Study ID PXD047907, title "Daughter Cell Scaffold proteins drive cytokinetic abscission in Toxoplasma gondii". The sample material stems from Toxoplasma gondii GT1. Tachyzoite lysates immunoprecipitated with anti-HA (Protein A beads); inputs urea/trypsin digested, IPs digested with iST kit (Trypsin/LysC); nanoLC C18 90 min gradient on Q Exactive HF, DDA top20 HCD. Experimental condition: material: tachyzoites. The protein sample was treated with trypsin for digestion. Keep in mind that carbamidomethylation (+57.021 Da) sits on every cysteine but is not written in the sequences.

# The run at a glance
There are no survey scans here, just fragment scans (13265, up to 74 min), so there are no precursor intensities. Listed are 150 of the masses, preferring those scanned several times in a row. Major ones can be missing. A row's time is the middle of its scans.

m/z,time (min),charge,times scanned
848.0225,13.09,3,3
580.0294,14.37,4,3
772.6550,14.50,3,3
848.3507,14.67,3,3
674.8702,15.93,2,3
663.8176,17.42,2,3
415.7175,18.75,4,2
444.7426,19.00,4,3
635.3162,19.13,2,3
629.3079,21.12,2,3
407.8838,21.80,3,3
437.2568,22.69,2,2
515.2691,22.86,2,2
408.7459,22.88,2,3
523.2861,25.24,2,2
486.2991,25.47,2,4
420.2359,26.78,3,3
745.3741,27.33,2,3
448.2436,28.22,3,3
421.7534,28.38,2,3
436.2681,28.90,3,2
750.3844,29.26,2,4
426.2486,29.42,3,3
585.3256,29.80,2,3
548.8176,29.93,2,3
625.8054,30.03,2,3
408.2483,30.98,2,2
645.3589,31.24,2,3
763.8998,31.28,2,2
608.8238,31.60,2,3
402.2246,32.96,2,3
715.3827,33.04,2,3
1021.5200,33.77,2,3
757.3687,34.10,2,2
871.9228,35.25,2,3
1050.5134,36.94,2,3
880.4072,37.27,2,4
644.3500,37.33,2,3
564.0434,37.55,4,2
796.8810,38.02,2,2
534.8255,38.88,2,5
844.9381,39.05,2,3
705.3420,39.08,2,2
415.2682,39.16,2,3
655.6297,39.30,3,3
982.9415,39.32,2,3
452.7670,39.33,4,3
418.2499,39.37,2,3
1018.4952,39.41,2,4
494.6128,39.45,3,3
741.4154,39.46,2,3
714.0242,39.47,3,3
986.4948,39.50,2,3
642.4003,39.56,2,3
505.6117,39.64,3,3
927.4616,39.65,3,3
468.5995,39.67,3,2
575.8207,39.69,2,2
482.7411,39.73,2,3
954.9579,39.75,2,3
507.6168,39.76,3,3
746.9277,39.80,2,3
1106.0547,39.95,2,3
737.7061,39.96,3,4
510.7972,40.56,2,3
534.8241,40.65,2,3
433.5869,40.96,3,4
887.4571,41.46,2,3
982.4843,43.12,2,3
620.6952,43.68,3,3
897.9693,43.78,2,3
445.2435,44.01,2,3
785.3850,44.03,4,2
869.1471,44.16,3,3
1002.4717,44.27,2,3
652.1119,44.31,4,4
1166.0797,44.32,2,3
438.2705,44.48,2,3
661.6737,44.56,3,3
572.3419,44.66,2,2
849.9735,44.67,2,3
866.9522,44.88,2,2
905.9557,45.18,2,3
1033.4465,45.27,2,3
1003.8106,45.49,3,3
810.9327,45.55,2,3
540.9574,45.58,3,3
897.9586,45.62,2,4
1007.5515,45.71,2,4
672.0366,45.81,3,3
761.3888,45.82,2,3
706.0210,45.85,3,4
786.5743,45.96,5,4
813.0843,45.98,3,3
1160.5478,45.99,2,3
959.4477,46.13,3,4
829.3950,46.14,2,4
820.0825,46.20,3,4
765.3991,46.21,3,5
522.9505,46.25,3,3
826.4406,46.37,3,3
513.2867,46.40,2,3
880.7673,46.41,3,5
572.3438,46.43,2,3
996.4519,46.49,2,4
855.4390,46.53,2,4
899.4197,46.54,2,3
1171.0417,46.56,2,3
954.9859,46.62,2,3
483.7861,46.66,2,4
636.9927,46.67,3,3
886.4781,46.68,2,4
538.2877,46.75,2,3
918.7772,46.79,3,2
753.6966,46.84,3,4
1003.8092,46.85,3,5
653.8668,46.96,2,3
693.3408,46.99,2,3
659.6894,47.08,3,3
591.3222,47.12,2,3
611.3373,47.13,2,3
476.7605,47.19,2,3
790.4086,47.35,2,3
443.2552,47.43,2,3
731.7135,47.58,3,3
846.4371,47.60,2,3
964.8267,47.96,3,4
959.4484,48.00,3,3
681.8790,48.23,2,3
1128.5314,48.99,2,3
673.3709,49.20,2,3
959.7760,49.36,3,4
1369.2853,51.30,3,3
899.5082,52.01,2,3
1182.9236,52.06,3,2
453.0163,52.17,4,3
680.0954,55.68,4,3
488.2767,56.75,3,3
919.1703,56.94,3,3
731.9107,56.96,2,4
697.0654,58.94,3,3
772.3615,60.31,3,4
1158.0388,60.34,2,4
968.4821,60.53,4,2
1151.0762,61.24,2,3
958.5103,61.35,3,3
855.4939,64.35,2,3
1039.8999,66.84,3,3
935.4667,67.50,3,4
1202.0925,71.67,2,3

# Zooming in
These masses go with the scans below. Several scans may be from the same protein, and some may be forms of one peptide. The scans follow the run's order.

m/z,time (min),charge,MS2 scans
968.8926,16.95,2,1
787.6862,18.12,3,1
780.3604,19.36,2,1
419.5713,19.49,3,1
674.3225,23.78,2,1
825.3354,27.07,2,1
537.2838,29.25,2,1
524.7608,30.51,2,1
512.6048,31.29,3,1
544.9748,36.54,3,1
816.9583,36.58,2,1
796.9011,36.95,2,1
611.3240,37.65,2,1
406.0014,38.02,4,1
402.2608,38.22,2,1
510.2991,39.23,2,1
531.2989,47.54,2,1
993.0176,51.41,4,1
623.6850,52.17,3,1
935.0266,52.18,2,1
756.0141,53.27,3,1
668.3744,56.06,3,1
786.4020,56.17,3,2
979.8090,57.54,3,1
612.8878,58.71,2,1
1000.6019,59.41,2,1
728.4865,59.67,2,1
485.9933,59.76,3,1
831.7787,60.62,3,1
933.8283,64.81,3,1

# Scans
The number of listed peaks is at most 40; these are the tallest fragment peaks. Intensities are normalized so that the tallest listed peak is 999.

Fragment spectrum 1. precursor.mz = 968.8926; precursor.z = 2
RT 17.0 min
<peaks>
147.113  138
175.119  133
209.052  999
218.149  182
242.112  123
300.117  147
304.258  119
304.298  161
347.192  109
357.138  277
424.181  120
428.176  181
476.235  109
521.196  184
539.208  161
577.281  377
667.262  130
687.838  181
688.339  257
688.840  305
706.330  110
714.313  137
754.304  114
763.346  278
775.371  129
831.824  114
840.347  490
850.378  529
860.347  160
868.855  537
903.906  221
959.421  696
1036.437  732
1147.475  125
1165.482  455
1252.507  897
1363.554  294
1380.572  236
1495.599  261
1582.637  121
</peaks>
Interpreted peaks:
1252.507	y12
1036.437	y10
868.855	y17(2+)
850.378	y8
840.347	y16(2+)
1165.482	y11
577.281	y5
1363.554	y13-NH3
763.346	y7
357.138	internal GPSD
1495.599	y14
1380.572	y13
218.149	y2
428.176	internal PSDQ
539.208	b6-H2O
860.347	y17-NH3(2+)
300.117	internal PSD
147.113	y1
667.262	b7-H2O
1147.475	y11-H2O
242.112	internal GPS
1582.637	y15
424.181	b5-H2O
831.824	y16-NH3(2+)
754.304	b8-H2O
706.330	y6
476.235	y4
347.192	y3
Best hit: EAGPSDQSEGESGETEEAK 0.99
From: Sec7 domain-containing protein (TGGT1_232190, S7WIZ9)

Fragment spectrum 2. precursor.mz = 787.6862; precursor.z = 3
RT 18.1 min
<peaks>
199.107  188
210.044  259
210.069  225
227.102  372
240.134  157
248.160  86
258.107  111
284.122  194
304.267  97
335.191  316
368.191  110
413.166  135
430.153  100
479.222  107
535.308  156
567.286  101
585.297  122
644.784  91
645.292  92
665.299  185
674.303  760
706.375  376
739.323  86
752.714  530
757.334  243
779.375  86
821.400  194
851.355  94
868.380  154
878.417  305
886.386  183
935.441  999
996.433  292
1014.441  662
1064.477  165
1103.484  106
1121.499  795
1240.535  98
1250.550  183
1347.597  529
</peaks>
Interpreted peaks:
935.441	y10
1121.499	y12
674.303	y14(2+)
1014.441	b10
1347.597	y14
706.375	y7
227.102	internal PE
335.191	y3
878.417	y9
996.433	b10-H2O
821.400	y8
284.122	internal PEG
199.107	internal PE-CO
665.299	y14-H2O(2+)
886.386	b9
1250.550	y13
1064.477	y11
240.134	b2-H2O
535.308	y5
868.380	b9-H2O
413.166	internal PEGE
585.297	b6
258.107	internal EQ
368.191	b4-H2O
1103.484	y12-H2O
567.286	b6-H2O
430.153	internal QGDE
1240.535	b12
851.355	y17-H2O(2+)
248.160	y2
Best hit: EKGAAQGDEQPEGEGGDGNSLSTK 0.99
From: NLE (NUC135) domain-containing protein (TGGT1_309950, S7US67)

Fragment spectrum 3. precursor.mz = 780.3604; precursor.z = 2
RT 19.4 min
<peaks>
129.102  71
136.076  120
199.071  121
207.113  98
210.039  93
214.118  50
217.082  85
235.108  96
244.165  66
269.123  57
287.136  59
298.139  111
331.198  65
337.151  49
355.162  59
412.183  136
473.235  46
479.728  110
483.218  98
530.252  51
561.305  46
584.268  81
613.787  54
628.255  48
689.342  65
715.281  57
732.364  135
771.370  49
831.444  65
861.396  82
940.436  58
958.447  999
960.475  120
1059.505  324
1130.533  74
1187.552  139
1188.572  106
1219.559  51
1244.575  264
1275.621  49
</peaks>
Interpreted peaks:
958.447	y9
1059.505	y10
1244.575	y13
1187.552	y12
412.183	b5-H2O
199.071	b2-H2O
298.139	b3-H2O
479.728	y9(2+)
483.218	b6-H2O
217.082	b2
861.396	y8
584.268	b7-H2O
1130.533	y11
129.102	y1-H2O
244.165	y2
331.198	y3
689.342	y6
287.136	internal GGAT
355.162	b4-H2O
940.436	y9-H2O
613.787	y13-H2O(2+)
530.252	y10(2+)
214.118	internal VGG
628.255	internal PGDQTE
Best hit: ESVGGATPGDQTESPK 0.99
From: Sec7 domain-containing protein (TGGT1_232190, S7WIZ9)

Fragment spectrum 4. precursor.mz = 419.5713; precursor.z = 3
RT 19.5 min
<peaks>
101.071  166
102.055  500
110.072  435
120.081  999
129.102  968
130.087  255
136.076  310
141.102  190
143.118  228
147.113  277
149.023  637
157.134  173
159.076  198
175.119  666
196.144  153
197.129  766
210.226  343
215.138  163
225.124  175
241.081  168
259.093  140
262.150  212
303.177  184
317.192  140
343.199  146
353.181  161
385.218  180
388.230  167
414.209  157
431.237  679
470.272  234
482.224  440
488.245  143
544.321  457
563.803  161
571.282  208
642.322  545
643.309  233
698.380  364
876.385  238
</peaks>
Interpreted peaks:
431.237	y3
175.119	y1
102.055	imm E
544.321	y4
303.177	y2
225.124	b2-NH3
101.071	imm Q
563.803	y9-NH3(2+)
414.209	y3-NH3
Best hit: LQKEDVLQQR 0.90
From: Uncharacterized protein (TGGT1_310330, S7UT74)

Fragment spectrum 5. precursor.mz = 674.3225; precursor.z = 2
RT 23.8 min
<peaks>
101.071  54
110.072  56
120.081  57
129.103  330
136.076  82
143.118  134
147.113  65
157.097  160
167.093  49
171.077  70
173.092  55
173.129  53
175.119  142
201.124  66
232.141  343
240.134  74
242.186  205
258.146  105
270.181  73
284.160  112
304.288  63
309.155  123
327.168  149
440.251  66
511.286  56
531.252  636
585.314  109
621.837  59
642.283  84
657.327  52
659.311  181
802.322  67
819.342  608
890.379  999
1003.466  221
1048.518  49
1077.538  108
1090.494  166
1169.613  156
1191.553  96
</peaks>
Interpreted peaks:
890.379	y8
531.252	y5
819.342	y7
232.141	y2
129.103	a2
1003.466	y9
659.311	y6
1090.494	y10
157.097	b2
327.168	b4-H2O
175.119	y1
258.146	b3
1191.553	y11
642.283	y6-NH3
240.134	b3-H2O
802.322	y7-NH3
440.251	b5-H2O
201.124	internal VT
511.286	b6-H2O
101.071	imm Q
173.129	internal VT-CO
Best hit: GVTSLACQPSDGR 0.99
From: NLE (NUC135) domain-containing protein (TGGT1_309950, S7US67)

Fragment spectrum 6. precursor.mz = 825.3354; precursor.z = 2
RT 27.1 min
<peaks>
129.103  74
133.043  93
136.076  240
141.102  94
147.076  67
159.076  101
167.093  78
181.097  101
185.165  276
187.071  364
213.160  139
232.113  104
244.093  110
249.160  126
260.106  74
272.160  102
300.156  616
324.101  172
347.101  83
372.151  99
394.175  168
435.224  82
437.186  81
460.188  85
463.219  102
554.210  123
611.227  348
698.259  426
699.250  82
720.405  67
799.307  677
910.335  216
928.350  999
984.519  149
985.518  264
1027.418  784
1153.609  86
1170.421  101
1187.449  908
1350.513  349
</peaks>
Interpreted peaks:
928.350	y8
1187.449	y10
1027.418	y9
799.307	y7
300.156	b3
698.259	y6
187.071	b2
1350.513	y11
611.227	y5
136.076	imm Y
910.335	y8-H2O
324.101	internal YC
394.175	y3
554.210	y4
232.113	internal CV-CO
463.219	b4
272.160	a3
1170.421	y10-NH3
159.076	a2
133.043	imm C(cam)
435.224	a4
437.186	internal LYC
260.106	internal CV
129.103	y1-H2O
Best hit: GELYCVETSGCCSK 0.99
From: Proteasome subunit alpha type (TGGT1_216450, S7VUL7)

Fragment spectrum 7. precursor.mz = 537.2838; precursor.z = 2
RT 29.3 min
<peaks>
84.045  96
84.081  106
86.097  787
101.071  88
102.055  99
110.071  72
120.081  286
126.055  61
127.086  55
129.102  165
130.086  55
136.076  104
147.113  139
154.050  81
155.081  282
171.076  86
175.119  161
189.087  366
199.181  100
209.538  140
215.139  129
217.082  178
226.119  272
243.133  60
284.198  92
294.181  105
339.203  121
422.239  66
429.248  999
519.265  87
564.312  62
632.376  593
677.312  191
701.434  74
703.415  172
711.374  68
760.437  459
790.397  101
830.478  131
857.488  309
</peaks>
Interpreted peaks:
429.248	y8(2+)
86.097	imm L/I
632.376	y5
760.437	y7
189.087	a2
857.488	y8
120.081	imm F
155.081	internal PG
226.119	internal PGA
217.082	b2
703.415	y6
129.102	y1-H2O
147.113	y1
339.203	internal PLQ
84.081	imm K-NH3
294.181	y2
102.055	imm E
84.045	imm E-H2O
101.071	imm Q
422.239	y3
564.312	internal PGAPLQ
127.086	internal PG-CO
130.086	y1-NH3
Best hit: SEPGAPLQFK 0.99
From: Proteasome subunit alpha type (TGGT1_216450, S7VUL7)

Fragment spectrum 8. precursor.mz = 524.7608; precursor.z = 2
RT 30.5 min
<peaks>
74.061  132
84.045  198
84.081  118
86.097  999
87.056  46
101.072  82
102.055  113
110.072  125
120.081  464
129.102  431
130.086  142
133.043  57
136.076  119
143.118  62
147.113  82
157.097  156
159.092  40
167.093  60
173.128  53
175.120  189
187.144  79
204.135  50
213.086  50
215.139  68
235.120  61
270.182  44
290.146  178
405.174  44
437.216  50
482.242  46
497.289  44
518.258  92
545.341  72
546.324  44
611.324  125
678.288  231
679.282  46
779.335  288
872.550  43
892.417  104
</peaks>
Interpreted peaks:
86.097	imm L/I
129.102	a2
779.335	y6
678.288	y5
175.120	y1
290.146	y2
157.097	b2
74.061	imm T
892.417	y7
518.258	y4
187.144	internal LT-CO
215.139	internal LT
133.043	imm C(cam)
405.174	y3
270.182	b3
Best hit: GVLTCLDDR 0.99
From: Putative U6 snRNA-associated Sm family protein LSm6 (TGGT1_261470, S7W6X0)

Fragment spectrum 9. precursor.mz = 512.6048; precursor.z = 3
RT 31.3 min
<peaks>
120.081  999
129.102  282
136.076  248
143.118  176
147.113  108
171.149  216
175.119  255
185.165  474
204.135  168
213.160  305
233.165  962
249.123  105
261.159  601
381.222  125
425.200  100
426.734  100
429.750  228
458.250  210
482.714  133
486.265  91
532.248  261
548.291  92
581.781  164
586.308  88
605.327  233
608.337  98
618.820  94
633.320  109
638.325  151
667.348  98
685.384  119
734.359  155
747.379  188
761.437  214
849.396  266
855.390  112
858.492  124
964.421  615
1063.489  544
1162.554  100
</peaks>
Interpreted peaks:
120.081	imm F
233.165	a2
964.421	y9
261.159	b2
1063.489	y10
185.165	internal LV-CO
213.160	internal LV
129.102	y1-H2O
849.396	y8
532.248	y10(2+)
605.327	y6
204.135	y2
581.781	y11(2+)
734.359	y7
638.325	y12(2+)
482.714	y9(2+)
147.113	y1
1162.554	y11
425.200	y8(2+)
Best hit: IFLVVDDEGSKEGK 0.99
From: Proteasome subunit alpha type (TGGT1_216450, S7VUL7)

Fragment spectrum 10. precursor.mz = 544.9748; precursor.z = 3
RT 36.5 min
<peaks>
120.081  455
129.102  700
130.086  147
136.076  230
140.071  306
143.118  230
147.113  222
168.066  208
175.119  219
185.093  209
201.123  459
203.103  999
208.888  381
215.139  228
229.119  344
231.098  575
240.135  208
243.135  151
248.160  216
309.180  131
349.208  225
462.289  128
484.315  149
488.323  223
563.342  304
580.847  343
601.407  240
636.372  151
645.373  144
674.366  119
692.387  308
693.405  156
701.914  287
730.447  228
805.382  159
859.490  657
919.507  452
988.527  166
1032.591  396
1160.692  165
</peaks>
Interpreted peaks:
203.103	a2
129.102	y1-H2O
231.098	b2
919.507	y8
1032.591	y9
580.847	y10(2+)
692.387	y6
563.342	y5
701.914	y12(2+)
215.139	internal TL
349.208	y3
147.113	y1
248.160	y2
1160.692	y10
693.405	y12-NH3(2+)
243.135	internal EL
636.372	y11-H2O(2+)
484.315	internal LEKL
130.086	y1-NH3
645.373	y11(2+)
462.289	y4
674.366	y6-H2O
Best hit: TELEKLNLETLTTK 0.99
From: Proteasome subunit alpha type (TGGT1_216450, S7VUL7)

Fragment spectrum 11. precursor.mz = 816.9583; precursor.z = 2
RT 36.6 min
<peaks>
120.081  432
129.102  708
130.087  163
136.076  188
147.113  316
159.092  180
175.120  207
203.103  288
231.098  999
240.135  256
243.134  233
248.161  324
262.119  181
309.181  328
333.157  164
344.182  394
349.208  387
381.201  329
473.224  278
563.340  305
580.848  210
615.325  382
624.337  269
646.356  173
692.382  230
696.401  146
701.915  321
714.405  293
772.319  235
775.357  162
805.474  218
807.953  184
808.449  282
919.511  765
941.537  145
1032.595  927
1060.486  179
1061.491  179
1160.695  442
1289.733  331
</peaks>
Same neutral mass as scan 10, in a different charge state and at about the same time. Shared peaks include that scan's y3, y5, y6, y8, y9, y10, y10(2+) and y12(2+).
Interpreted peaks:
231.098	b2
1032.595	y9
919.511	y8
129.102	y1-H2O
1160.695	y10
344.182	b3
349.208	y3
1289.733	y11
248.161	y2
701.915	y12(2+)
147.113	y1
563.340	y5
714.405	b6
203.103	a2
808.449	parent-NH3(2+)
473.224	b4
243.134	internal EL
692.382	y6
805.474	y7
580.848	y10(2+)
807.953	parent-H2O(2+)
130.087	y1-NH3
941.537	b8
Best hit: TELEKLNLETLTTK 0.99
From: Proteasome subunit alpha type (TGGT1_216450, S7VUL7)

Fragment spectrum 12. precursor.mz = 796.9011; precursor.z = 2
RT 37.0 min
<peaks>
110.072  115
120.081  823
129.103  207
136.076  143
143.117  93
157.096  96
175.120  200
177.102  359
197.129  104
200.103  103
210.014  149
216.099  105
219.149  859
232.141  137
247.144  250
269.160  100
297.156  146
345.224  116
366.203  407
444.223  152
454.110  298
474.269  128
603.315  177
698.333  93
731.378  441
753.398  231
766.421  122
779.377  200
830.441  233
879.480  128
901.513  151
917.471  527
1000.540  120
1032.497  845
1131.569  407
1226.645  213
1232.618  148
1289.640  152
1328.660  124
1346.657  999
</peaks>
Interpreted peaks:
1346.657	y13
219.149	a2
1032.497	y9
120.081	imm F
917.471	y8
731.378	y6
1131.569	y10
247.144	b2
830.441	y7
129.103	internal VG-CO
175.120	y1
603.315	y5
1289.640	y12
444.223	b5-H2O
1232.618	y11
232.141	y2
474.269	y4
1328.660	y13-H2O
345.224	y3
216.099	internal GGT
157.096	internal VG
Best hit: FVGGTVDSVQEELGR 0.99
From: Putative alpha-glucan water dikinase 1 (TGGT1_214260, S7UQ91)

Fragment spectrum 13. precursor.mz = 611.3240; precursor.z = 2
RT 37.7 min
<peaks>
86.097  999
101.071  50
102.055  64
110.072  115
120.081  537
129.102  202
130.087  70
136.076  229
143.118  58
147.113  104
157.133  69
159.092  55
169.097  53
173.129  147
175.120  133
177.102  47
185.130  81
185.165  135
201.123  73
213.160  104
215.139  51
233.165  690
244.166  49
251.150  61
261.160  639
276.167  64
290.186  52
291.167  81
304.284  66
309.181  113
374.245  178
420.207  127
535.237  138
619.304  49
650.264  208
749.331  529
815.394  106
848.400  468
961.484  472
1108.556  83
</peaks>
Relative to scan 9, the neutral mass is about 314.16 Da lighter. Shared peaks include that scan's b2 and y1. Moved by the same mass: that scan's y6 to 291.167 (y3 here), y7 to 420.207 (y4 here), y8 to 535.237 (y5 here), y9 to 650.264 (y6 here), y10 to 749.331 (y7 here).
Interpreted peaks:
86.097	imm L/I
233.165	a2
261.160	b2
120.081	imm F
749.331	y7
961.484	y9
848.400	y8
650.264	y6
129.102	y1-H2O
374.245	b3
535.237	y5
185.165	internal LV-CO
420.207	y4
147.113	y1
213.160	internal LV
1108.556	y10
291.167	y3
130.087	y1-NH3
102.055	imm E
Best hit: IFLVVDDEGSK 0.99
From: Proteasome subunit alpha type (TGGT1_216450, S7VUL7)

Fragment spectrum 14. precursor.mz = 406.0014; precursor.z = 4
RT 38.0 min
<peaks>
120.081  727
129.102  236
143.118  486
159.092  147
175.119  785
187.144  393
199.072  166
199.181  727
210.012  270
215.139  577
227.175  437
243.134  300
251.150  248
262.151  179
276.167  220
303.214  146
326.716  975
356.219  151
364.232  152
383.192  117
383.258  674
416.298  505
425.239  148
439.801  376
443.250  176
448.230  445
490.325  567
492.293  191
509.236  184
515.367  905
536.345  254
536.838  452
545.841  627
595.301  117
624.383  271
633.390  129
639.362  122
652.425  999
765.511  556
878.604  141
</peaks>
Interpreted peaks:
652.425	y5
326.716	y5(2+)
515.367	y4
175.119	y1
199.181	a2
383.258	y6(2+)
545.841	y9-NH3(2+)
215.139	internal TL
490.325	y8(2+)
765.511	y6
416.298	y3
227.175	b2
187.144	internal TL-CO
439.801	y7(2+)
243.134	internal LE
624.383	y11-H2O(2+)
251.150	internal LH
443.250	b4
364.232	internal LLH
356.219	b3
425.239	b4-H2O
303.214	y2
633.390	y11(2+)
Best hit: ILESAQTLLHVLKR 0.99
From: Sjoegren syndrome nuclear autoantigen 1 family protein (TGGT1_295450, A0A125YRV2)

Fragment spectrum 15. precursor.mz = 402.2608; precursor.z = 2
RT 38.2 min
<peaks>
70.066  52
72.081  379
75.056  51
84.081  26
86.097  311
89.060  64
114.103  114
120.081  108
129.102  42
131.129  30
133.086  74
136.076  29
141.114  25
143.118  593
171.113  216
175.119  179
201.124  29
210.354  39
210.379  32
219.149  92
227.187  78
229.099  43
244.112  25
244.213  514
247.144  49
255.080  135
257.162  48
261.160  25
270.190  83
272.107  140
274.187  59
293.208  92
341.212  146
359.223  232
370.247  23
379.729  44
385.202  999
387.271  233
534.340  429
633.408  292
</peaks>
Interpreted peaks:
143.118	a2
534.340	y4
72.081	imm V
86.097	imm L/I
633.408	y5
387.271	y3
171.113	b2
175.119	y1
120.081	imm F
219.149	internal VF-CO
274.187	y2
247.144	internal VF
257.162	y2-NH3
261.160	internal FL
370.247	y3-NH3
Best hit: GIVFLVR 0.99
From: Putative alpha-glucan water dikinase 1 (TGGT1_214260, S7UQ91)

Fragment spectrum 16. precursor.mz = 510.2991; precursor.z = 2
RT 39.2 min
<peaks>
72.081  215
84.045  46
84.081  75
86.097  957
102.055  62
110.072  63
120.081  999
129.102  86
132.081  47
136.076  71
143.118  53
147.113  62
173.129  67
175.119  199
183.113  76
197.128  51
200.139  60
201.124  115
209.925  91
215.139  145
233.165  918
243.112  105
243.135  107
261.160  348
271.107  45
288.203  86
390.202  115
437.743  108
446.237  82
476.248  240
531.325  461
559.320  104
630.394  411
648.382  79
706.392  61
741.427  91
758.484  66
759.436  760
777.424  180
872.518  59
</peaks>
Interpreted peaks:
120.081	imm F
86.097	imm L/I
233.165	a2
759.436	y7
531.325	y5
630.394	y6
261.160	b2
72.081	imm V
175.119	y1
215.139	internal LE-CO
390.202	b3
201.124	internal SL
243.135	internal LE
741.427	y7-H2O
183.113	internal SL-H2O
173.129	internal SL-CO
102.055	imm E
872.518	y8
84.045	imm E-H2O
Best hit: FLEVGSLVR 0.99
From: Uncharacterized protein (TGGT1_264770, S7UFT0)

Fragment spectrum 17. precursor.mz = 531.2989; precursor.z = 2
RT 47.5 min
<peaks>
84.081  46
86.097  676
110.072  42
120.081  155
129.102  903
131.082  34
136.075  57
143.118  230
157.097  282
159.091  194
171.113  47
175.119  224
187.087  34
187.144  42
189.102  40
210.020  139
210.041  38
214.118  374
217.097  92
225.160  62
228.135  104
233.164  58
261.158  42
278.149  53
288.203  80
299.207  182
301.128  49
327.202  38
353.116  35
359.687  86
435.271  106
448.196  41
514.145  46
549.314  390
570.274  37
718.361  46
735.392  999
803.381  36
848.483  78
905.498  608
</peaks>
Interpreted peaks:
735.392	y5
129.102	a2
86.097	imm L/I
905.498	y7
549.314	y4
214.118	b3
157.097	b2
143.118	internal GL-CO
175.119	y1
159.091	imm W
299.207	a4
120.081	imm F
435.271	y3
359.687	y5-NH3(2+)
288.203	y2
848.483	y6
233.164	internal FI-CO
301.128	internal WN
171.113	internal GL
718.361	y5-NH3
261.158	internal FI
448.196	internal WNF
327.202	b4
Best hit: GVGLWNFIR 0.99
From: Transmembrane protein (TGGT1_299780, A0A125YGU0)

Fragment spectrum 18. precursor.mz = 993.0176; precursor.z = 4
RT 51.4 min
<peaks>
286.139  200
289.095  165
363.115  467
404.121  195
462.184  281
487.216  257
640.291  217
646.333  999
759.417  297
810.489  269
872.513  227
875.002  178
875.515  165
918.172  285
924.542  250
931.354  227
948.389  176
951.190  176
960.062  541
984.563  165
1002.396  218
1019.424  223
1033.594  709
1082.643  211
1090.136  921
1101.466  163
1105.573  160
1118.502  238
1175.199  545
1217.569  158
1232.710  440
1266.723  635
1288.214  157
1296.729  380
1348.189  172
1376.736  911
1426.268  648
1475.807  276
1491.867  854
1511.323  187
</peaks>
Interpreted peaks:
646.333	y5
1090.136	y19(2+)
1376.736	y24(2+)
1491.867	y13
1033.594	y18(2+)
1426.268	y25(2+)
1266.723	y11
1175.199	y21(2+)
960.062	y17(2+)
363.115	internal CMA
1232.710	y22(2+)
1296.729	y23(2+)
759.417	y6
918.172	y24(3+)
462.184	internal GLCM
1475.807	y26(2+)
810.489	y14(2+)
487.216	b5
924.542	y16(2+)
1118.502	b11
931.354	b9-NH3
872.513	y7
1019.424	b10
1002.396	b10-NH3
640.291	b7-NH3
1082.643	y9
286.139	b3
404.121	internal CQD
1511.323	y27(2+)
875.002	y15(2+)
951.190	y25(3+)
948.389	b9
289.095	internal CQ
1101.466	b11-NH3
1217.569	b12
1288.214	y23-NH3(2+)
Best hit: AVDNSGLCMAVVCQDGILFAVEKPKPSPLLLPTCLR 0.99
From: Proteasome subunit alpha type (TGGT1_216450, S7VUL7)

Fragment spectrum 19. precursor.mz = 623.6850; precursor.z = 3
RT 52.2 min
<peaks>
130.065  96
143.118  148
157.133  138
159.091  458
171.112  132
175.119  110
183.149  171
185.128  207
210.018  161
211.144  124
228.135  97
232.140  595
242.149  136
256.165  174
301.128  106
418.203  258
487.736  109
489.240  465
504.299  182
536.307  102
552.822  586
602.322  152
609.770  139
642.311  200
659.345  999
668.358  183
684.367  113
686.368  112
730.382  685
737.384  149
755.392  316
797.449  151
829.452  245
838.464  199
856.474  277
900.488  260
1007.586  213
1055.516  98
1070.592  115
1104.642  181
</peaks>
Interpreted peaks:
659.345	y7
730.382	y8
232.140	y2
489.240	y5
856.474	b9
900.488	y10
418.203	y4
829.452	y9
185.128	b2
838.464	b9-H2O
668.358	b7-H2O
256.165	b3
602.322	y6
143.118	internal AV-CO
157.133	a2
242.149	internal AAV
171.112	internal AV
1070.592	y12
686.368	b7
175.119	y1
228.135	internal VAG
Best hit: IAAVTETIGIAVAGLAADGR 0.99
From: Proteasome subunit alpha type (TGGT1_216450, S7VUL7)

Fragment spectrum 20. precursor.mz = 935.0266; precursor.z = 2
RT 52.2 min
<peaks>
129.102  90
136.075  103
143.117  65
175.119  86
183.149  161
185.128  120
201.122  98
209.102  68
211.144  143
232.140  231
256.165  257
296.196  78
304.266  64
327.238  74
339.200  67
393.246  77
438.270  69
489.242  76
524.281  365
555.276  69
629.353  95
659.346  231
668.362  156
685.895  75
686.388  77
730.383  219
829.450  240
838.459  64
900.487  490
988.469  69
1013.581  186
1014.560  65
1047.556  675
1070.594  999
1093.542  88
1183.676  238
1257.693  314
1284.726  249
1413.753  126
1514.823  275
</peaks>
The same neutral mass as scan 19, in a different charge state and at about the same time. The peaks in common include that scan's y1, y2, y5, y7, y8, y9, y10 and y12.
Interpreted peaks:
1070.594	y12
900.487	y10
1514.823	y16
256.165	b3
1284.726	y14
829.450	y9
1183.676	y13
659.346	y7
232.140	y2
730.383	y8
1013.581	y11
668.362	b7-H2O
185.128	b2
201.122	internal VT
175.119	y1
489.242	y5
438.270	b5-H2O
838.459	b9-H2O
Best hit: IAAVTETIGIAVAGLAADGR 0.99
From: Proteasome subunit alpha type (TGGT1_216450, S7VUL7)

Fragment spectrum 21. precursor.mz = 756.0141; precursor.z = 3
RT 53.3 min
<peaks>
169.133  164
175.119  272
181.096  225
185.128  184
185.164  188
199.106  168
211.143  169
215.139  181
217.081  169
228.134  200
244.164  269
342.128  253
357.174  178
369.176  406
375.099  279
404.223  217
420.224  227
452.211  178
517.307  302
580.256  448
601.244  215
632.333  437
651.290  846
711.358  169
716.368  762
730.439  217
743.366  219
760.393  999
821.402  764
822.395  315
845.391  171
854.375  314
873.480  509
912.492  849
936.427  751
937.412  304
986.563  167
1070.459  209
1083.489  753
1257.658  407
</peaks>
Interpreted peaks:
651.290	y5
821.402	y7
1083.489	y9
936.427	y8
580.256	y4
369.176	internal DPGV
854.375	b8
342.128	internal EDP
420.224	y3
601.244	b5
1070.459	b10
228.134	b2
357.174	b3
Best hit: INEEDPGVDTLFDGIACCLK 0.99
From: Putative alpha-glucan water dikinase 1 (TGGT1_214260, S7UQ91)

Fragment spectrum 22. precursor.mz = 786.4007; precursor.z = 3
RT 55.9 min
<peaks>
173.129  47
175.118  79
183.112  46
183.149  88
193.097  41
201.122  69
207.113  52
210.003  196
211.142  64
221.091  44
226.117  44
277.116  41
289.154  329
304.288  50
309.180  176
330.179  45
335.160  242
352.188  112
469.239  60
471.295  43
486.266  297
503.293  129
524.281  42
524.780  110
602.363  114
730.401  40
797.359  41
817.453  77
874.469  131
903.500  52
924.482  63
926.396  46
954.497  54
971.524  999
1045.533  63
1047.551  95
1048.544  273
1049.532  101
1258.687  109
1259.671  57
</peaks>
Interpreted peaks:
971.524	y9
486.266	y9(2+)
874.469	y8
503.293	y4
602.363	y5
183.149	internal IP-CO
175.118	y1
817.453	y7
201.122	internal LS
211.142	internal IP
469.239	internal PGSQV
954.497	y9-NH3
207.113	a2
173.129	internal LS-CO
183.112	internal LS-H2O
926.396	b7
277.116	internal FE
797.359	b6
Best hit: AYWTQFEFLSIPGSQVSLQR 0.90
From: Putative alpha-glucan water dikinase 1 (TGGT1_214260, S7UQ91)

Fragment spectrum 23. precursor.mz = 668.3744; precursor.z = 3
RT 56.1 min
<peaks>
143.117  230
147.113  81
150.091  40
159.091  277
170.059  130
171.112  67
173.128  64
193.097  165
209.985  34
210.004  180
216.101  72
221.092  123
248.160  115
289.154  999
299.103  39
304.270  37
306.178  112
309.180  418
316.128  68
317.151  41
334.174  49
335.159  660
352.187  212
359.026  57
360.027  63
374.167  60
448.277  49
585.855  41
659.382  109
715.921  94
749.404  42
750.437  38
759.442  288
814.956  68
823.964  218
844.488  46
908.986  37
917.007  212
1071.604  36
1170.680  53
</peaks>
Interpreted peaks:
759.442	y13(2+)
159.091	imm W
143.117	a2
823.964	y14(2+)
917.007	y15(2+)
248.160	y2
659.382	y11(2+)
715.921	y12(2+)
147.113	y1
814.956	y14-H2O(2+)
171.112	b2
1170.680	y10
448.277	y4
844.488	y7
585.855	y10(2+)
750.437	y13-H2O(2+)
Best hit: AVWESLFGLRPWISLTK 0.99
From: Putative alpha-glucan water dikinase 1 (TGGT1_214260, S7UQ91)

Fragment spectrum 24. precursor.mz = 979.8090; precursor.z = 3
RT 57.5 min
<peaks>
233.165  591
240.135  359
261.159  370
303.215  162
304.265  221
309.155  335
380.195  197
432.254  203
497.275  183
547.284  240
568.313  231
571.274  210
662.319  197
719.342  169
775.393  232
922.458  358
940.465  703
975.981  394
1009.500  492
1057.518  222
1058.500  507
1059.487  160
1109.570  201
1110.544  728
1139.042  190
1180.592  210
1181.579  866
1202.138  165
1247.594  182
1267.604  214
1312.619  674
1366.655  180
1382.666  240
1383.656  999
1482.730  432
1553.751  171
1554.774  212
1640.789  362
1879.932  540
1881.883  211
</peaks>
Interpreted peaks: none made
Best hit: unassigned
Part of the spectrum fits: FLGQGSAYYAPAASAVAMATSFLNDEKR (3+, m/z 979.48): b2 261.159, y2 303.215, y3 432.254, y4 547.284, b10 1058.500, y10 1180.592, y12 1382.666

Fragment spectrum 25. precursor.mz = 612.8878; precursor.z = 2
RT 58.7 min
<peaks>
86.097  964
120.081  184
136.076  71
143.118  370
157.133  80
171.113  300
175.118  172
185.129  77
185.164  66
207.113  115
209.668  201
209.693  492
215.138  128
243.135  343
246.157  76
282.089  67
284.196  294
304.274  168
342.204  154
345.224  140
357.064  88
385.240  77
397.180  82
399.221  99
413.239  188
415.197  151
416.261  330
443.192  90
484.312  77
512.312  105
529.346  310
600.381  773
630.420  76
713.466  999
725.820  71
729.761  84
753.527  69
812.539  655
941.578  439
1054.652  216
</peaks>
Interpreted peaks:
713.466	y7
86.097	imm L/I
600.381	y6
812.539	y8
941.578	y9
143.118	a2
243.135	internal LE
416.261	y4
529.346	y5
171.113	b2
284.196	b3
1054.652	y10
413.239	b4
175.118	y1
342.204	internal LEV
345.224	y3
215.138	internal LE-CO
512.312	b5
157.133	internal LA-CO
185.129	internal LA
484.312	a5
246.157	y2
Best hit: GILEVLALAVAR 0.99
From: Sec7 domain-containing protein (TGGT1_232190, S7WIZ9)

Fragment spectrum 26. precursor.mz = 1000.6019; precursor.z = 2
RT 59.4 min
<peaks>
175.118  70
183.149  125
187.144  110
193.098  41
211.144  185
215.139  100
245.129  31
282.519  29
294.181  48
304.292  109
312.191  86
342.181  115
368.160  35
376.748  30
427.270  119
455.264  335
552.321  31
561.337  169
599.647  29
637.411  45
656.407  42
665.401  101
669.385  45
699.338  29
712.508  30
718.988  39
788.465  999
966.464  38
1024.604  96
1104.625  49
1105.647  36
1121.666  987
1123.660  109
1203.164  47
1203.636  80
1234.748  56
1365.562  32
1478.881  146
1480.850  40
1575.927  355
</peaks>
Interpreted peaks:
788.465	y15(2+)
1121.666	y11
1575.927	y15
455.264	internal LPPF
211.144	internal IP
561.337	y11(2+)
1478.881	y14
183.149	internal IP-CO
342.181	internal PPF
187.144	a2
665.401	internal PLPPFL
215.139	b2
1024.604	y10
312.191	b3
175.118	y1
1234.748	y12
294.181	b3-H2O
656.407	y6
552.321	internal PLPPF
245.129	internal PF
Best hit: TIPLPPFLPPSALPASLLR 0.99
From: Sec7 domain-containing protein (TGGT1_232190, S7WIZ9)

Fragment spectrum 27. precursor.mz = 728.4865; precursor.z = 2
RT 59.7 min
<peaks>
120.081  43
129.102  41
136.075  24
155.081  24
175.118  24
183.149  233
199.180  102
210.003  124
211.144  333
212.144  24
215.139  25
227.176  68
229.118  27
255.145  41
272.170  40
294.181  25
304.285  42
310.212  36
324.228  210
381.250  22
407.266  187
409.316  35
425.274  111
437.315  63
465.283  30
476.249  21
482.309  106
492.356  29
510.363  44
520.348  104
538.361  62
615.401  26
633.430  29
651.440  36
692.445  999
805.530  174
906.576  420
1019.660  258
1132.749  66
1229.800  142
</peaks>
Interpreted peaks:
692.445	y6
906.576	y8
211.144	internal LP
1019.660	y9
183.149	internal LP-CO
324.228	b3
805.530	y7
1229.800	y11
425.274	internal PLLT
482.309	y4
199.180	a2
227.176	b2
1132.749	y10
437.315	b4
538.361	internal PLLTL
255.145	y2-NH3
272.170	y2
651.440	b6
409.316	a4
465.283	y4-NH3
633.430	b6-H2O
615.401	y11(2+)
215.139	internal LT
175.118	y1
Best hit: LLPLLTLPIPLPR 0.99
From: Putative XRN 5'-3' exonuclease (TGGT1_242830, S7USI1)

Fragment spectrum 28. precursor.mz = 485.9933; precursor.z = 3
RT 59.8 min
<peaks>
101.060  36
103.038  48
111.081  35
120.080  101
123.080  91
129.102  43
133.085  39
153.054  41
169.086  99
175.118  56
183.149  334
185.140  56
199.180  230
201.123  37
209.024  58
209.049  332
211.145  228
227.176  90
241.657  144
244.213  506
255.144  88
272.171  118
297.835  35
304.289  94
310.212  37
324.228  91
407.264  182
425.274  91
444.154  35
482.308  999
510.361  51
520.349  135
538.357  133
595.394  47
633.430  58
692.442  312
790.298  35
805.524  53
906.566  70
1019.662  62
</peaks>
Same neutral mass as scan 27, at another charge and at about the same time. Shared peaks include scan 27's b3, y1, y2, y4, y6, y7, y8 and y9.
Interpreted peaks:
482.308	y4
183.149	internal LP-CO
692.442	y6
199.180	a2
211.145	internal LP
241.657	y4(2+)
538.357	internal PLLTL
272.171	y2
324.228	b3
425.274	internal PLLT
227.176	b2
255.144	y2-NH3
906.566	y8
1019.662	y9
633.430	b6-H2O
175.118	y1
805.524	y7
595.394	y5
Best hit: LLPLLTLPIPLPR 0.99
From: Putative XRN 5'-3' exonuclease (TGGT1_242830, S7USI1)

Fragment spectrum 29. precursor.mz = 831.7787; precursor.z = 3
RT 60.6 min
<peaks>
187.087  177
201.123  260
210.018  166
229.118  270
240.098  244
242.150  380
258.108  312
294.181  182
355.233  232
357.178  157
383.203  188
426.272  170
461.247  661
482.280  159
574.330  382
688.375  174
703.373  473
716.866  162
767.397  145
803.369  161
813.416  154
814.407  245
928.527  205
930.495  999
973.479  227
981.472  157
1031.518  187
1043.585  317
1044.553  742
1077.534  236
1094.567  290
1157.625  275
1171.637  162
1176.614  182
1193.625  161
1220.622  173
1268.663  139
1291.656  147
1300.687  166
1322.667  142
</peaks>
Interpreted peaks:
930.495	y8
461.247	y4
703.373	y6
574.330	y5
242.150	internal QL
1043.585	y9
258.108	internal EQ
1094.567	b10
229.118	internal VE
201.123	internal VE-CO
814.407	y7-NH3
240.098	internal EQ-H2O
1077.534	b10-NH3
1176.614	b11-NH3
1300.687	y11
716.866	b13-H2O(2+)
1171.637	y10
1193.625	b11
357.178	internal VEQ
981.472	b9
813.416	y7-H2O
1322.667	b12
Best hit: QYLPHDAVGLVEQLVQELGTQR 0.90
From: Putative alpha-glucan water dikinase 1 (TGGT1_214260, S7UQ91)

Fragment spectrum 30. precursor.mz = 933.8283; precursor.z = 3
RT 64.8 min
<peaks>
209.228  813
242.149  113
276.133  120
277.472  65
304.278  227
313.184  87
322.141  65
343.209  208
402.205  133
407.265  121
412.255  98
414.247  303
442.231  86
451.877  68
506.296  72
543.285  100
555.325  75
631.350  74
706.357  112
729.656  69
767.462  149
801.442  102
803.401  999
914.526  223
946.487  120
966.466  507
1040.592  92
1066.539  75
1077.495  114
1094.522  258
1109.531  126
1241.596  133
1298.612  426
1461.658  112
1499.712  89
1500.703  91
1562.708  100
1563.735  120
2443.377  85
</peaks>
Interpreted peaks:
803.401	y7
966.466	y8
1298.612	y11
414.247	y4
1094.522	y9
914.526	b8
343.209	y3
767.462	b7
402.205	y7(2+)
1241.596	y10
276.133	internal FQ
1077.495	y9-NH3
242.149	internal LQ
706.357	y6
1461.658	y12
543.285	y5
1562.708	y13
442.231	internal LQEA
322.141	internal TYG
Best hit: LVLQEALFPLLTYGFQYPYEAPAR 0.99
From: Sec7 domain-containing protein (TGGT1_232190, S7WIZ9)

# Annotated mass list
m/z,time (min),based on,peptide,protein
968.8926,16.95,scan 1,EAGPSDQSEGESGETEEAK,Sec7 domain-containing protein (S7WIZ9)
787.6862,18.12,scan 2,EKGAAQGDEQPEGEGGDGNSLSTK,NLE (NUC135) domain-containing protein (S7US67)
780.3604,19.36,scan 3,ESVGGATPGDQTESPK,Sec7 domain-containing protein (S7WIZ9)
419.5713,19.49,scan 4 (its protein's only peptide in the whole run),LQKEDVLQQR,Uncharacterized protein (S7UT74) (rests on one peptide)
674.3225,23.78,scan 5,GVTSLACQPSDGR,NLE (NUC135) domain-containing protein (S7US67)
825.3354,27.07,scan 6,GELYCVETSGCCSK,Proteasome subunit alpha type (S7VUL7)
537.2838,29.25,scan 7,SEPGAPLQFK,Proteasome subunit alpha type (S7VUL7)
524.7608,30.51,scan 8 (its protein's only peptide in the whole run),GVLTCLDDR,Putative U6 snRNA-associated Sm family protein LSm6 (S7W6X0) (rests on one peptide)
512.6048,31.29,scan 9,IFLVVDDEGSKEGK,Proteasome subunit alpha type (S7VUL7)
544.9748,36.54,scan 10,TELEKLNLETLTTK,Proteasome subunit alpha type (S7VUL7)
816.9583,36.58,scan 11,TELEKLNLETLTTK,Proteasome subunit alpha type (S7VUL7)
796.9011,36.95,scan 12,FVGGTVDSVQEELGR,Putative alpha-glucan water dikinase 1 (S7UQ91)
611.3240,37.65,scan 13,IFLVVDDEGSK,Proteasome subunit alpha type (S7VUL7)
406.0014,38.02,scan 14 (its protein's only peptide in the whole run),ILESAQTLLHVLKR,Sjoegren syndrome nuclear autoantigen 1 family protein (A0A125YRV2) (rests on one peptide)
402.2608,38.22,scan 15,GIVFLVR,Putative alpha-glucan water dikinase 1 (S7UQ91)
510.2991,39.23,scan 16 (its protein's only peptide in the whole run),FLEVGSLVR,Uncharacterized protein (S7UFT0) (rests on one peptide)
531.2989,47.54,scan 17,GVGLWNFIR,Transmembrane protein (A0A125YGU0)
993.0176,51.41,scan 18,AVDNSGLCMAVVCQDGILFAVEKPKPSPLLLPTCLR,Proteasome subunit alpha type (S7VUL7)
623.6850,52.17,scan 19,IAAVTETIGIAVAGLAADGR,Proteasome subunit alpha type (S7VUL7)
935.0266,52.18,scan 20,IAAVTETIGIAVAGLAADGR,Proteasome subunit alpha type (S7VUL7)
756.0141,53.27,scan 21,INEEDPGVDTLFDGIACCLK,Putative alpha-glucan water dikinase 1 (S7UQ91)
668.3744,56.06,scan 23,AVWESLFGLRPWISLTK,Putative alpha-glucan water dikinase 1 (S7UQ91)
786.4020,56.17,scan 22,AYWTQFEFLSIPGSQVSLQR,Putative alpha-glucan water dikinase 1 (S7UQ91)
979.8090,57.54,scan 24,unlabelled,-
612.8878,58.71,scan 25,GILEVLALAVAR,Sec7 domain-containing protein (S7WIZ9)
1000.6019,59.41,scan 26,TIPLPPFLPPSALPASLLR,Sec7 domain-containing protein (S7WIZ9)
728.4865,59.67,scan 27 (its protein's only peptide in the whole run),LLPLLTLPIPLPR,Putative XRN 5'-3' exonuclease (S7USI1) (rests on one peptide)
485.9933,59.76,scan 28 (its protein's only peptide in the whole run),LLPLLTLPIPLPR,Putative XRN 5'-3' exonuclease (S7USI1) (rests on one peptide)
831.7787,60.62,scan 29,QYLPHDAVGLVEQLVQELGTQR,Putative alpha-glucan water dikinase 1 (S7UQ91)
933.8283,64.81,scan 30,LVLQEALFPLLTYGFQYPYEAPAR,Sec7 domain-containing protein (S7WIZ9)

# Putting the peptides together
- Scans 1, 3, 25, 26 and 30: 5 peptides of Sec7 domain-containing protein (TGGT1_232190, S7WIZ9). These scans cover residues 1016-1027, 2453-2471, 2694-2717, 2741-2759 and 3143-3158 of its 3288 residues.
- Scans 2 and 5: 2 peptides of NLE (NUC135) domain-containing protein (TGGT1_309950, S7US67). These scans cover residues 324-347 and 435-447 of its 610 residues.
- Scans 6, 7, 9, 10, 11, 13, 18, 19 and 20: 7 peptides of Proteasome subunit alpha type (TGGT1_216450, S7VUL7). These scans cover residues 30-65, 67-86, 146-169, 184-197 and 206-219 of its 260 residues.
- Scans 12, 15, 21, 22, 23 and 29: 6 peptides of Putative alpha-glucan water dikinase 1 (TGGT1_214260, S7UQ91). These scans cover residues 331-350, 363-369, 598-617, 946-967, 1110-1124 and 1521-1537 of its 1715 residues.